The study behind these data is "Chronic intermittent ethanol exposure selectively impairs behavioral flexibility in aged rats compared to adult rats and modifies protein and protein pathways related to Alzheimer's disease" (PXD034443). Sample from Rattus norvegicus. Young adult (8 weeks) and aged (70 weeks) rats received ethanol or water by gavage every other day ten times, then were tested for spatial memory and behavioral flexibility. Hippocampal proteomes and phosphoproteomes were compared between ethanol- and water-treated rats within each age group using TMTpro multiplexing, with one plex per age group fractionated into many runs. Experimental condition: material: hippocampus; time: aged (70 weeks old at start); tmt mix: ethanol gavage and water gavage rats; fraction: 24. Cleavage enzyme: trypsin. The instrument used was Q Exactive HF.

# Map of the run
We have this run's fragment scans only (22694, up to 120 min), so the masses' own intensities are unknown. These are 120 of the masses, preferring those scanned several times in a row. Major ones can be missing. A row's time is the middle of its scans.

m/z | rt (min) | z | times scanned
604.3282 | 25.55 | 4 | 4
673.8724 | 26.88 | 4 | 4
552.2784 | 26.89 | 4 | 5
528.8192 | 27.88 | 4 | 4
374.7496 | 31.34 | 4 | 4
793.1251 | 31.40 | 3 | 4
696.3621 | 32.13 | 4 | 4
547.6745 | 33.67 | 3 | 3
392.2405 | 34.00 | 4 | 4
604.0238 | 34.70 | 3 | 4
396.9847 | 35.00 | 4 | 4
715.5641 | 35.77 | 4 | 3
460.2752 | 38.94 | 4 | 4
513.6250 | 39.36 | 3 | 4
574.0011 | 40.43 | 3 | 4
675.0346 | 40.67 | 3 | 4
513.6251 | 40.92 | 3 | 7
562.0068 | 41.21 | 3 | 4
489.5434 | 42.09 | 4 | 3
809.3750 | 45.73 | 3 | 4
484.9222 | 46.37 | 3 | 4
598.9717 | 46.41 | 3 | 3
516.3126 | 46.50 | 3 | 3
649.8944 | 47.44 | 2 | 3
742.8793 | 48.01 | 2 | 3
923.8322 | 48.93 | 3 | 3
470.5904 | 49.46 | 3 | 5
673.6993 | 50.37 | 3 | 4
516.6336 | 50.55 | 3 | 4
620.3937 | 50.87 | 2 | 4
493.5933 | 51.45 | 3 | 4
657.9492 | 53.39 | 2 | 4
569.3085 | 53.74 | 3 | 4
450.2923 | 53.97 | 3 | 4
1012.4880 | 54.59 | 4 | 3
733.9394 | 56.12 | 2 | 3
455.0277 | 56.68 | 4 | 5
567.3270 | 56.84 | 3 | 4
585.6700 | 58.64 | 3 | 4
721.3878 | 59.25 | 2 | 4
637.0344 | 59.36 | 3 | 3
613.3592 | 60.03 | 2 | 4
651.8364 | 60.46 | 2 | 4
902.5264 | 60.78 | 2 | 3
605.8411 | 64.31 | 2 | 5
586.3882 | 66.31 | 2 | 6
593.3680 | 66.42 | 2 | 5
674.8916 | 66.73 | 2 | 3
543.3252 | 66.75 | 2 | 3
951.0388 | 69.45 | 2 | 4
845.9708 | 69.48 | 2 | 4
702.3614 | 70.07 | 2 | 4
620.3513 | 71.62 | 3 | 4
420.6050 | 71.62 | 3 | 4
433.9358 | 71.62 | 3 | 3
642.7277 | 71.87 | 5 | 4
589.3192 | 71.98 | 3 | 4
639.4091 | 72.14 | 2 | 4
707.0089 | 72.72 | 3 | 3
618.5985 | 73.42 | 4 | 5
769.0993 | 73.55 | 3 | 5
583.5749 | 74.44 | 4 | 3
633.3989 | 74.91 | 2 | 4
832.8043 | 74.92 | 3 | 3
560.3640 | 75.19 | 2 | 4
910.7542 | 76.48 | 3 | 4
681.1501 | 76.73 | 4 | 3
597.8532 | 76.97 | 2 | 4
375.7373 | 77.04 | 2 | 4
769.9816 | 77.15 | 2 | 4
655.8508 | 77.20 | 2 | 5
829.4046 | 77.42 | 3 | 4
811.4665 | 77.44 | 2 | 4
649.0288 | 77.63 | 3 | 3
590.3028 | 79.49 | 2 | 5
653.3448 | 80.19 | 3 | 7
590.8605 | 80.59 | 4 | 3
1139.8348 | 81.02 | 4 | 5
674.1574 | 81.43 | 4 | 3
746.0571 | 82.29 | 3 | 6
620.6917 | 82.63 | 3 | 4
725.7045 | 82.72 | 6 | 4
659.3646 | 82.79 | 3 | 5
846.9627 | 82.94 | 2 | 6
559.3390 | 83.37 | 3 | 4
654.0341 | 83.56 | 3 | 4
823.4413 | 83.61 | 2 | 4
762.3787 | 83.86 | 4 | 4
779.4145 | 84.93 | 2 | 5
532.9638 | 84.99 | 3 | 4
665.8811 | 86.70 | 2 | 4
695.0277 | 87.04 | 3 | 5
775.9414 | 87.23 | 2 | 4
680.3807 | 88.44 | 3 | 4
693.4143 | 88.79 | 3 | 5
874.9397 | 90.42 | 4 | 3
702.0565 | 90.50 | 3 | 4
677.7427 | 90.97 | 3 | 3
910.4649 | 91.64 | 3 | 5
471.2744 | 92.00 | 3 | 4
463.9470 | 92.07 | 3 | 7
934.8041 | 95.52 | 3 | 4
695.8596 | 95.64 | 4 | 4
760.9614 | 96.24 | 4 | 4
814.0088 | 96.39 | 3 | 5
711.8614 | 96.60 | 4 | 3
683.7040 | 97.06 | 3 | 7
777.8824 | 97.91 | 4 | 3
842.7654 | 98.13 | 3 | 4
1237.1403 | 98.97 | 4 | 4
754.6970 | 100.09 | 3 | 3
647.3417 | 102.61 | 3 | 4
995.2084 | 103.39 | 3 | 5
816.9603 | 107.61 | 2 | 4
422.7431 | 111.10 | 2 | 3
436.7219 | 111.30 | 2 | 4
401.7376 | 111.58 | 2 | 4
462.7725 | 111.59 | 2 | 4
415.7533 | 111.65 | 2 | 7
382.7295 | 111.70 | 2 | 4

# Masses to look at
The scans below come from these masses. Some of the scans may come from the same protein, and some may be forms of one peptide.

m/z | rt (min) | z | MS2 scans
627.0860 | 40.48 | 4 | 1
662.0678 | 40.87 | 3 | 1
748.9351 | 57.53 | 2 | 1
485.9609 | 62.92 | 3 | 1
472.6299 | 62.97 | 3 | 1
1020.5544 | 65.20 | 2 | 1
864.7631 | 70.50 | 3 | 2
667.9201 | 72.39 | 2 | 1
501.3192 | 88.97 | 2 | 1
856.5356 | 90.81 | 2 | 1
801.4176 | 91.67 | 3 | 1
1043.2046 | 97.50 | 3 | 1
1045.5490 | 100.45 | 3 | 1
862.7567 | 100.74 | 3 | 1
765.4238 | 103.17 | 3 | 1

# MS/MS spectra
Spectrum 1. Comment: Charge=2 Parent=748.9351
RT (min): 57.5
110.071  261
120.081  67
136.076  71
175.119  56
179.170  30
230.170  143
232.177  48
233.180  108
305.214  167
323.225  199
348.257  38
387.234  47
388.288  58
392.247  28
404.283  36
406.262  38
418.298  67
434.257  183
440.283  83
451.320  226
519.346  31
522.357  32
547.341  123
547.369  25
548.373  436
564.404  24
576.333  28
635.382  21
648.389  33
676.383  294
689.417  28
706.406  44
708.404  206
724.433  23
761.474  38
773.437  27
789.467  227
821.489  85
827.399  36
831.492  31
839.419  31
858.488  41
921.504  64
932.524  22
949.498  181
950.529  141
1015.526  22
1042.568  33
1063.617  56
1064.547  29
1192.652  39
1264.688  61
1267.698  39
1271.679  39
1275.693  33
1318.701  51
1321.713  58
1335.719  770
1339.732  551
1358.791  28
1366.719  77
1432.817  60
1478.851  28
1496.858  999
Leading candidate: (tmtpro)-EIEIC(cam)PK(tmtpro)
Reliability: near certain, 99%
Protein: TIAM Rac1 associated GEF 1 (Tiam1, A0ABK0LCY7)
Peak identities:
- 305.214: tag ion
- 406.262: a(1)
- 434.257: b(1)
- 451.320: y(1)
- 519.346: a(2)
- 547.341: b(2)
- 548.373: y(2)
- 648.389: a(3)
- 676.383: b(3)
- 708.404: y(3)
- 761.474: a(4)
- 789.467: b(4)
- 821.489: y(4)
- 921.504: a(5)
- 932.524: y(5)-H2O
- 949.498: b(5)
- 950.529: y(5)
- 1063.617: y(6)
- 1496.858: prec

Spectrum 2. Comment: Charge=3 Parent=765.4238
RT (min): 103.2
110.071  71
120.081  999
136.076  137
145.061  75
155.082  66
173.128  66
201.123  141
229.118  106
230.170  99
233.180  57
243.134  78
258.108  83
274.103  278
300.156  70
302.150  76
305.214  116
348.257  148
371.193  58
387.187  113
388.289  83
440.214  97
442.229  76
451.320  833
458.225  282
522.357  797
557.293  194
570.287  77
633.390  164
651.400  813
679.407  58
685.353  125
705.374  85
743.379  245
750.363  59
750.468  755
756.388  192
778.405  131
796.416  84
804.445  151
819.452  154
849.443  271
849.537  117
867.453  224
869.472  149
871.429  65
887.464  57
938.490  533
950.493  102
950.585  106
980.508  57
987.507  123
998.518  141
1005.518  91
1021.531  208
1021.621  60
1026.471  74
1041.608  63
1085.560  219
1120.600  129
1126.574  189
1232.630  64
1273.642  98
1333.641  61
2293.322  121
Leading candidate: SGELAVQALEQFATVVEAK(tmtpro)
Reliability: near certain, 99%
Protein: Very long-chain specific acyl-CoA dehydrogenase, mitochondrial (Acadvl, P45953)
Peak identities:
- 120.081: Imm-F
- 145.061: b(2)
- 173.128: int TV-CO
- 201.123: int TV
- 229.118: int VE
- 243.134: int EL
- 258.108: int EQ
- 274.103: b(3)
- 300.156: int GEL
- 305.214: tag ion
- 371.193: int LEQ
- 387.187: b(4)
- 440.214: b(5)-H2O
- 442.229: int QALE
- 451.320: y(1)
- 458.225: b(5)
- 522.357: y(2)
- 557.293: b(6)
- 633.390: y(3)-H2O
- 651.400: y(3)
- 685.353: b(7)
- 750.468: y(4)
- 756.388: b(8)
- 849.537: y(5)
- 869.472: b(9)
- 950.585: y(6)
- 980.508: b(10)-H2O
- 998.518: b(10)
- 1021.621: y(7)
- 1126.574: b(11)
- 1273.642: b(12)

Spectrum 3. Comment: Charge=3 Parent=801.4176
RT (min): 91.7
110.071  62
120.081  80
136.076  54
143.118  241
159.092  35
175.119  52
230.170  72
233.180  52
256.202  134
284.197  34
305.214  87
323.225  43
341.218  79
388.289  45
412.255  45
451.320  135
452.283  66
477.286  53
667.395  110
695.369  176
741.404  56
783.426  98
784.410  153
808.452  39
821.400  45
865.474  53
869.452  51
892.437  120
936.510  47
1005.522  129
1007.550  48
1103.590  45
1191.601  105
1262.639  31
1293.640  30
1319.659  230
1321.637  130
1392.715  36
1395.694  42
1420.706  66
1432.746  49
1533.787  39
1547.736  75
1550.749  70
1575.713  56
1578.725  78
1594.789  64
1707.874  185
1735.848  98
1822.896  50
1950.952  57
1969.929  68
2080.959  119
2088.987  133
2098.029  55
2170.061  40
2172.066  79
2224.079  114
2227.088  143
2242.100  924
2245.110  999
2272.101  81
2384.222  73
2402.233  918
Leading candidate: (tmtpro)-FQDLGAAYEVLSDSEK(tmtpro) plus a sodium ion in place of a proton (+21.982 Da), site not determined
Reliability: very likely, 90%
Protein: DnaJ homolog subfamily B member 11 (Dnajb11, Q6TUG0)
Peak identities:
- 120.081: Imm-F
- 136.076: Imm-Y
- 305.214: tag ion
- 451.320: y(1)
- 452.283: b(1)
- 667.395: y(3)
- 695.369: b(3)
- 808.452: b(4)
- 865.474: b(5)
- 869.452: y(5)
- 936.510: b(6)
- 1007.550: b(7)
- 1293.640: a(9)
- 1321.637: b(9)
- 1392.715: a(10)
- 1395.694: y(9)
- 1420.706: b(10)
- 1533.787: b(11)
- 1594.789: y(12)
- 1707.874: y(13)
- 1735.848: b(13)
- 1822.896: b(14)
- 1950.952: y(15)
- 2402.233: prec

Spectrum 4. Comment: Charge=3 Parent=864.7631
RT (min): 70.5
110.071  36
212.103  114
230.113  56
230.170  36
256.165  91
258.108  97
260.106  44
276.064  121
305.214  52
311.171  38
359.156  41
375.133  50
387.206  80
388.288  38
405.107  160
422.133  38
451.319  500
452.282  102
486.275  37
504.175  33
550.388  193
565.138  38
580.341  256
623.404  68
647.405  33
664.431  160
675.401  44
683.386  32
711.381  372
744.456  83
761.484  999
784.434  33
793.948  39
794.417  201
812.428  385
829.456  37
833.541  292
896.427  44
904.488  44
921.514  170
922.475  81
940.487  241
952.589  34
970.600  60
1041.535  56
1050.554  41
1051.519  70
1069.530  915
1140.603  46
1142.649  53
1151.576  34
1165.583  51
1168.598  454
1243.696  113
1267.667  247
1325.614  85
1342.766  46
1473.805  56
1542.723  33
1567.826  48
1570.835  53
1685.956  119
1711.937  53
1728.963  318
Leading candidate: (tmtpro)-FQMTQEVVC(cam)DEC(cam)PNVK(tmtpro)
Reliability: near certain, 99%
Protein: DnaJ homolog subfamily B member 11 (Dnajb11, Q6TUG0)
Peak identities:
- 212.103: int PN
- 230.113: int TQ
- 258.108: int QE
- 260.106: int QM
- 276.064: int C(cam)D
- 305.214: tag ion
- 311.171: int PNV
- 359.156: int TQE
- 375.133: int VC(cam)D
- 405.107: int C(cam)DE
- 451.319: y(1)
- 452.282: b(1)
- 504.175: int VC(cam)DE
- 550.388: y(2)
- 565.138: int C(cam)DEC(cam)
- 580.341: b(2)
- 647.405: y(3)-NH3
- 664.431: y(3)
- 683.386: a(3)
- 711.381: b(3)
- 744.456: y(4)-NH3
- 761.484: y(4)
- 784.434: a(4)
- 794.417: b(4)-H2O
- 812.428: b(4)
- 904.488: y(5)-NH3
- 921.514: y(5)
- 922.475: b(5)-H2O
- 940.487: b(5)
- 1041.535: a(6)
- 1050.554: y(6)
- 1051.519: b(6)-H2O
- 1069.530: b(6)
- 1140.603: a(7)
- 1151.576: b(7)-NH3
- 1165.583: y(7)
- 1168.598: b(7)
- 1267.667: b(8)
- 1325.614: y(8)
- 1542.723: b(10)

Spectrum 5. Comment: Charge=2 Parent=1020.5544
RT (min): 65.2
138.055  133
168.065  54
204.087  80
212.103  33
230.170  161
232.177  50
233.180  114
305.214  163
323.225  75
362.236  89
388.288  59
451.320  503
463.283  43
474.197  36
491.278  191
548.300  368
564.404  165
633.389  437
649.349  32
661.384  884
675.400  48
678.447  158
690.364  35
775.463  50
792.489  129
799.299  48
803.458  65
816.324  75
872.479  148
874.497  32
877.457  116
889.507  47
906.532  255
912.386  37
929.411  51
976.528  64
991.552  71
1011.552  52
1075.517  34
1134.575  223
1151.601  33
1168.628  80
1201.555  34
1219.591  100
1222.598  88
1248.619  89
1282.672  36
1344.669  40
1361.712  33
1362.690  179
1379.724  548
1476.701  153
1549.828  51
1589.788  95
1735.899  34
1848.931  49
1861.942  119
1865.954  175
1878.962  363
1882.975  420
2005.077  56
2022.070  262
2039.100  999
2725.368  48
Leading candidate: (tmtpro)-GEGLPNFDNNNIK(tmtpro)
Reliability: near certain, 99%
Protein: DnaJ homolog subfamily B member 11 (Dnajb11, Q6TUG0)
Peak identities:
- 212.103: int PN
- 305.214: tag ion
- 362.236: b(1)
- 451.320: y(1)
- 463.283: a(2)
- 474.197: int PNFD
- 491.278: b(2)
- 548.300: b(3)
- 564.404: y(2)
- 633.389: a(4)
- 661.384: b(4)
- 678.447: y(3)
- 690.364: y(9)++
- 775.463: y(4)-NH3
- 792.489: y(4)
- 872.479: b(6)
- 889.507: y(5)-NH3
- 906.532: y(5)
- 1011.552: prec-H2O++
- 1134.575: b(8)
- 1151.601: y(7)-NH3
- 1168.628: y(7)
- 1248.619: b(9)
- 1282.672: y(8)
- 1361.712: y(9)-H2O
- 1362.690: y(9)-NH3
- 1379.724: y(9)
- 1476.701: b(11)
- 1549.828: y(11)
- 1589.788: b(12)

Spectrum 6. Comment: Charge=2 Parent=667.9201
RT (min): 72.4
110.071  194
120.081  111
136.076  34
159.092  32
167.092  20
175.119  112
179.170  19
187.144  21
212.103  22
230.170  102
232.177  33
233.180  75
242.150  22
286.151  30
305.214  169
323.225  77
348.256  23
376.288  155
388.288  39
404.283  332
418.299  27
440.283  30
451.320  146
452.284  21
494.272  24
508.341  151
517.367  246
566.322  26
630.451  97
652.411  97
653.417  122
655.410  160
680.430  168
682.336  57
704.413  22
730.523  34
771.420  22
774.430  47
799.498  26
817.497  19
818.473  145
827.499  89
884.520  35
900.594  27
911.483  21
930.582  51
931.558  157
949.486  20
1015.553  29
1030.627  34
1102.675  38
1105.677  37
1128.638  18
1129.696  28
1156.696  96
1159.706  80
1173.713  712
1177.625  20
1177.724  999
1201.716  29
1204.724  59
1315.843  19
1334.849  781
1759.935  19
Leading candidate: no reliable match

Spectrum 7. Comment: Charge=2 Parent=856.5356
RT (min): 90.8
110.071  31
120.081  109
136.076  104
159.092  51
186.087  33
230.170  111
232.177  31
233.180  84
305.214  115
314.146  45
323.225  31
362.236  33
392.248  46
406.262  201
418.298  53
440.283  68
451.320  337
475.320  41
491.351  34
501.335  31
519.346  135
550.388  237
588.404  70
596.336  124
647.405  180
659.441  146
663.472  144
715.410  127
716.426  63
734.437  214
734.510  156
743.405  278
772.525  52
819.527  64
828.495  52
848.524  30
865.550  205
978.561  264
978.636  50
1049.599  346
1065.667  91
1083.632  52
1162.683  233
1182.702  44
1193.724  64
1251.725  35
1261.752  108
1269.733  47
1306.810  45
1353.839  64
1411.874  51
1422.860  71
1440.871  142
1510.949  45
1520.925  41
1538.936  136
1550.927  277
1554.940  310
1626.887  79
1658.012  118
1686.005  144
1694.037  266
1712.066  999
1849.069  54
Leading candidate: (tmtpro)-TIQSIMAIVK(tmtpro)
Reliability: near certain, 99%
Protein: Guanine nucleotide-binding protein G(i) subunit alpha-2 (Gnai2, P04897)
Peak identities:
- 305.214: tag ion
- 406.262: b(1)
- 451.320: y(1)
- 491.351: a(2)
- 501.335: b(2)-H2O
- 519.346: b(2)
- 550.388: y(2)
- 647.405: b(3)
- 663.472: y(3)
- 716.426: b(4)-H2O
- 734.437: b(4)
- 734.510: y(4)
- 848.524: y(5)-NH3
- 865.550: y(5)
- 978.561: b(6)
- 978.636: y(6)
- 1049.599: b(7)
- 1065.667: y(7)
- 1162.683: b(8)
- 1193.724: y(8)
- 1261.752: b(9)
- 1306.810: y(9)
- 1712.066: prec

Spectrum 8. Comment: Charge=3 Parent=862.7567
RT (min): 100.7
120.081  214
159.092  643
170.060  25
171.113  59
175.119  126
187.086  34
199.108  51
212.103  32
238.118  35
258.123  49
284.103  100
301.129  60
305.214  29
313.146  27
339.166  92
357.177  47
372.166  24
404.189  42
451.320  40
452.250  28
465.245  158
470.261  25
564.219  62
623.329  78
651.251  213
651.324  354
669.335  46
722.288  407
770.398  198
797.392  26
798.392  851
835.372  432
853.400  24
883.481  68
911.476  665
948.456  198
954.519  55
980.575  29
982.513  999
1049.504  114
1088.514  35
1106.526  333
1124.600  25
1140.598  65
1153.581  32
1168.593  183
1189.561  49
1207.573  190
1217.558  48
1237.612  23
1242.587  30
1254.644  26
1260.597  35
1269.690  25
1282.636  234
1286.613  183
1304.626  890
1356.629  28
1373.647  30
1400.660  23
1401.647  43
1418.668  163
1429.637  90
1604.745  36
Leading candidate: (tmtpro)-C(cam)WFLAWNPTGTLLASC(cam)GGDR
Reliability: near certain, 99%
Protein: Probable cytosolic iron-sulfur protein assembly protein CIAO1 (Ciao1, Q5M7T1)
Peak identities:
- 120.081: Imm-F
- 159.092: Imm-W
- 171.113: int PT-CO
- 175.119: y(1)
- 199.108: int PT
- 212.103: int NP
- 258.123: int AW
- 301.129: int WN
- 305.214: tag ion
- 357.177: int PTGT
- 372.166: int AWN
- 404.189: y(4)
- 465.245: b(1)
- 470.261: int PTGTL
- 564.219: y(5)
- 623.329: a(2)
- 651.251: y(6)
- 651.324: b(2)
- 722.288: y(7)
- 770.398: a(3)
- 798.392: b(3)
- 835.372: y(8)
- 883.481: a(4)
- 911.476: b(4)
- 948.456: y(9)
- 954.519: a(5)
- 982.513: b(5)
- 1049.504: y(10)
- 1088.514: y(11)-H2O
- 1106.526: y(11)
- 1140.598: a(6)
- 1168.593: b(6)
- 1189.561: y(12)-H2O
- 1207.573: y(12)
- 1254.644: a(7)
- 1282.636: b(7)
- 1286.613: y(13)-H2O
- 1304.626: y(13)
- 1400.660: y(14)-H2O
- 1401.647: y(14)-NH3
- 1418.668: y(14)
- 1604.745: y(15)

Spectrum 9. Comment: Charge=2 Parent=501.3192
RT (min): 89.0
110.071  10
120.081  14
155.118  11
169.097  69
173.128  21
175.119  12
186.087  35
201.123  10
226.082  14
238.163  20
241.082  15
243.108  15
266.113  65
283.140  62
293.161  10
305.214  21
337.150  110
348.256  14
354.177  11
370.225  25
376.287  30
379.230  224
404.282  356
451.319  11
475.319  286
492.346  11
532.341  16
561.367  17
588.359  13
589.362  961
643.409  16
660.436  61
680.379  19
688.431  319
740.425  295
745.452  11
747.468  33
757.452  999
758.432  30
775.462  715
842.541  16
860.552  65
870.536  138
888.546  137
Leading candidate: unidentified

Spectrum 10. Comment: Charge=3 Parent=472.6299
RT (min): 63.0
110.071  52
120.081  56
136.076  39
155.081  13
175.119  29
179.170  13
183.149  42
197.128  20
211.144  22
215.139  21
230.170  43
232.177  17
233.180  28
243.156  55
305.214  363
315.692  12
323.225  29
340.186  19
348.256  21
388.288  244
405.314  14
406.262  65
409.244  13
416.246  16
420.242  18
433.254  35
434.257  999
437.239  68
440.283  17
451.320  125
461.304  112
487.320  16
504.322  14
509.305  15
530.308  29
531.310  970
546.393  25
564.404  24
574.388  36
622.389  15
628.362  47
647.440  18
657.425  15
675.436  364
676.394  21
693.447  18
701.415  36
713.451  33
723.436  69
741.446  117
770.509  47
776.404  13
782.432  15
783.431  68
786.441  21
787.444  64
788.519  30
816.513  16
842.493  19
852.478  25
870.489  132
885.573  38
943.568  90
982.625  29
Leading candidate: (tmtpro)-EPPLE(-h2o)LK(tmtpro)
Reliability: likely, 75%
Protein: Actin-related protein 2/3 complex subunit 2 (Arpc2, P85970), if the peptide is right
Peak identities:
- 183.149: int PL-CO
- 211.144: int PL
- 305.214: tag ion
- 406.262: a(1)
- 434.257: b(1)
- 451.320: y(1)
- 531.310: b(2)
- 546.393: y(2)-H2O
- 564.404: y(2)
- 628.362: b(3)
- 657.425: y(3)-H2O
- 675.436: y(3)
- 713.451: a(4)
- 723.436: b(4)-H2O
- 741.446: b(4)
- 770.509: y(4)-H2O
- 788.519: y(4)
- 852.478: b(5)
- 885.573: y(5)
- 982.625: y(6)

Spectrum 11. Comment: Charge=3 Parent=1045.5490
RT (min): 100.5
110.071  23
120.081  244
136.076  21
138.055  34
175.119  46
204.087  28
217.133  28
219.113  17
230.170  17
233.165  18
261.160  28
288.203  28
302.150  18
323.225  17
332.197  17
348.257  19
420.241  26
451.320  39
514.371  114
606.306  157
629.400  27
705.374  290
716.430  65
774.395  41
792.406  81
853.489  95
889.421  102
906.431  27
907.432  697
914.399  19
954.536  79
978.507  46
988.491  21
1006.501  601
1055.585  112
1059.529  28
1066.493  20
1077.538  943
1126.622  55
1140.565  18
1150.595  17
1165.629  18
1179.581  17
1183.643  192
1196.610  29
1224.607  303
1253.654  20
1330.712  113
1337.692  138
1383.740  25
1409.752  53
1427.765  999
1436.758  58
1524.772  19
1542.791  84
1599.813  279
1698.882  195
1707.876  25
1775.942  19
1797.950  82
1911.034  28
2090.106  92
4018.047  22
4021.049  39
Leading candidate: (tmtpro)-DADVSDVAFLVVGDPFGATTHSDLILR
Reliability: near certain, 99%
Protein: diphthine methyl ester synthase (Dph5, F7F6W5)
Peak identities:
- 110.071: Imm-H
- 120.081: Imm-F
- 175.119: y(1)
- 219.113: int AF
- 233.165: int FL-CO
- 261.160: int FL
- 288.203: y(2)
- 302.150: int PFG
- 332.197: int AFL
- 420.241: b(1)
- 514.371: y(4)
- 606.306: b(3)
- 629.400: y(5)
- 705.374: b(4)
- 716.430: y(6)
- 774.395: b(5)-H2O
- 792.406: b(5)
- 853.489: y(7)
- 889.421: b(6)-H2O
- 907.432: b(6)
- 954.536: y(8)
- 978.507: a(7)
- 988.491: b(7)-H2O
- 1006.501: b(7)
- 1055.585: y(9)
- 1059.529: b(8)-H2O
- 1077.538: b(8)
- 1126.622: y(10)
- 1165.629: y(11)-H2O
- 1183.643: y(11)
- 1196.610: a(9)
- 1224.607: b(9)
- 1330.712: y(12)
- 1337.692: b(10)
- 1409.752: y(13)-H2O
- 1427.765: y(13)
- 1436.758: b(11)
- 1524.772: y(14)-H2O
- 1542.791: y(14)
- 1599.813: y(15)
- 1698.882: y(16)
- 1707.876: b(14)
- 1797.950: y(17)
- 1911.034: y(18)

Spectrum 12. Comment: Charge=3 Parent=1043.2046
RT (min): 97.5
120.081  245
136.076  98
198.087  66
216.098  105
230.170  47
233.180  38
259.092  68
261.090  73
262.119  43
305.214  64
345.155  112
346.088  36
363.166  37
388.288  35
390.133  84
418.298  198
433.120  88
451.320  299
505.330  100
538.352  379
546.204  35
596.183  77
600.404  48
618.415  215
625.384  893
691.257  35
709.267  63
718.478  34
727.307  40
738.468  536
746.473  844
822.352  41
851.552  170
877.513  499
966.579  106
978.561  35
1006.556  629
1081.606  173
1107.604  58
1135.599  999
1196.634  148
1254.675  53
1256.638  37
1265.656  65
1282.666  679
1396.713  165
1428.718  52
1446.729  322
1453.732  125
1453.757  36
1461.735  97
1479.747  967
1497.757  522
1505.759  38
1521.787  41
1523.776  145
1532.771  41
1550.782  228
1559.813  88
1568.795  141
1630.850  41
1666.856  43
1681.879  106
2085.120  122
Leading candidate: no reliable match

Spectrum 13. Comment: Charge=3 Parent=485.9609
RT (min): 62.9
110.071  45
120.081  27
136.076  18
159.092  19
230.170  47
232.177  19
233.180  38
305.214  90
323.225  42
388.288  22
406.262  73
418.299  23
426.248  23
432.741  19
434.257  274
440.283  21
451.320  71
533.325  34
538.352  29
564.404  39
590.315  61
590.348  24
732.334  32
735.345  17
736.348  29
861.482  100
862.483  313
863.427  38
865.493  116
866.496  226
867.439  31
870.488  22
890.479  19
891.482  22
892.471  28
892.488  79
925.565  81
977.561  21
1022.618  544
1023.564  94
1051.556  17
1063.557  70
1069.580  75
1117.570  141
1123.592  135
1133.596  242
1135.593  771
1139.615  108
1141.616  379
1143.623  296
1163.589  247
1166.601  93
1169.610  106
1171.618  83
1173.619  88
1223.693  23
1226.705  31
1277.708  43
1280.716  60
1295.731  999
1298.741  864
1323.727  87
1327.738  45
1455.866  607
Leading candidate: (tmtpro)-EPPLELK(tmtpro) and a sodium ion in place of a proton (+21.982 Da), position not fixed by the fragments
Reliability: long shot, 25%
Protein: Actin-related protein 2/3 complex subunit 2 (Arpc2, P85970), if the peptide is right
Peak identities:
- 305.214: tag ion
- 406.262: a(1)
- 434.257: b(1)
- 451.320: y(1)
- 564.404: y(2)
- 892.471: b(5)
- 925.565: y(5)
- 1022.618: y(6)
- 1455.866: prec

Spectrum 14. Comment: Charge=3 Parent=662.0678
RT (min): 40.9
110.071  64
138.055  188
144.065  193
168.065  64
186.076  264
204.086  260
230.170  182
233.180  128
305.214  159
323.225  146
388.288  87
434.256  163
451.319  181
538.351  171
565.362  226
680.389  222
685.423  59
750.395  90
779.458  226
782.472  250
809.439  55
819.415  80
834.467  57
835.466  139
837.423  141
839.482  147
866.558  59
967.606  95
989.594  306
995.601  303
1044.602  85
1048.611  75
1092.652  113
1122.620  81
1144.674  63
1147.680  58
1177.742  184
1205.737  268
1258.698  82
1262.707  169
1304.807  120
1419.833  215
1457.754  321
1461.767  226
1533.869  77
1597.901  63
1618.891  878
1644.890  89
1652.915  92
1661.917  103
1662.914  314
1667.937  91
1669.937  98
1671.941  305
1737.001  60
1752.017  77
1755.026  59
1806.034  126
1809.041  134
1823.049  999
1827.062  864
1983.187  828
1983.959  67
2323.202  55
Leading candidate: (tmtpro)-EK(tmtpro)EPIVDNK(tmtpro)
Reliability: near certain, 99%
Protein: Spectrin alpha chain, erythrocytic 1 (Spta1, D4A678)
Peak identities:
- 305.214: tag ion
- 434.256: b(1)
- 451.319: y(1)
- 565.362: y(2)
- 680.389: y(3)
- 779.458: y(4)
- 866.558: b(2)
- 967.606: a(3)
- 989.594: y(6)
- 995.601: b(3)
- 1092.652: b(4)
- 1177.742: a(5)
- 1205.737: b(5)
- 1304.807: b(6)
- 1419.833: b(7)
- 1533.869: b(8)

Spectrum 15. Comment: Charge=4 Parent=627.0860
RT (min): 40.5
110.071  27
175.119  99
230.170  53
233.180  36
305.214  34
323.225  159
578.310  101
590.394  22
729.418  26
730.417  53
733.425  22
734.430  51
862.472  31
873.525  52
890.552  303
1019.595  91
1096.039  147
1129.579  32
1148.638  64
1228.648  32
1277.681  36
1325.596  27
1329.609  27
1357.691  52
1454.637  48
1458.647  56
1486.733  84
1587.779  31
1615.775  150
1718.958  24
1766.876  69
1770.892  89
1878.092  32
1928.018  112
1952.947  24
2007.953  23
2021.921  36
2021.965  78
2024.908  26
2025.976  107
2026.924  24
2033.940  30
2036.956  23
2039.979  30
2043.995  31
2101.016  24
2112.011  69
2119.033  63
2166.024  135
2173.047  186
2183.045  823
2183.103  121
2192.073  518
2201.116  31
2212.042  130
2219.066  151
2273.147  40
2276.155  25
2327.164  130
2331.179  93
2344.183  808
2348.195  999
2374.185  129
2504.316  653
Leading candidate: none found

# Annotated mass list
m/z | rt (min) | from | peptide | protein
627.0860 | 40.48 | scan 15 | unknown | -
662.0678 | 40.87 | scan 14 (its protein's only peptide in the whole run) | (tmtpro)-EK(tmtpro)EPIVDNK(tmtpro) | Spta1 (rests on one peptide)
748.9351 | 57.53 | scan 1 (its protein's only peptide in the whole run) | (tmtpro)-EIEIC(cam)PK(tmtpro) | Tiam1 (rests on one peptide)
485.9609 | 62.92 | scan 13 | (tmtpro)-EPPLELK(tmtpro) plus a sodium ion in place of a proton (+21.982 Da), site not determined (only a guess) | Arpc2, if the peptide is right
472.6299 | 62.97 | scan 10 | (tmtpro)-EPPLE(-h2o)LK(tmtpro) (uncertain) | Arpc2, if the peptide is right
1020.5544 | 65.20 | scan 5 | (tmtpro)-GEGLPNFDNNNIK(tmtpro) | Dnajb11
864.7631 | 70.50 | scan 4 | (tmtpro)-FQMTQEVVC(cam)DEC(cam)PNVK(tmtpro) | Dnajb11
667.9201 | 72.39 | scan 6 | unknown | -
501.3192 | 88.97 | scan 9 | unknown | -
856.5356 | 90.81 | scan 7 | (tmtpro)-TIQSIMAIVK(tmtpro) | Gnai2
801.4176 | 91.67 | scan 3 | (tmtpro)-FQDLGAAYEVLSDSEK(tmtpro) + a sodium ion in place of a proton (+21.982 Da) (site open) | Dnajb11
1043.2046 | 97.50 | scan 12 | unknown | -
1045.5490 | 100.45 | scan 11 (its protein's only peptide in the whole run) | (tmtpro)-DADVSDVAFLVVGDPFGATTHSDLILR | Dph5 (rests on one peptide)
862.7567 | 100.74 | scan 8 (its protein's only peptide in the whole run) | (tmtpro)-C(cam)WFLAWNPTGTLLASC(cam)GGDR | Ciao1 (rests on one peptide)
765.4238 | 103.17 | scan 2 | SGELAVQALEQFATVVEAK(tmtpro) | Acadvl

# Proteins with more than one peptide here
- Scans 3, 4 and 5: 3 peptides of DnaJ homolog subfamily B member 11 (Dnajb11, Q6TUG0). These scans cover residues 67-82, 185-200 and 303-315 of its 358 residues.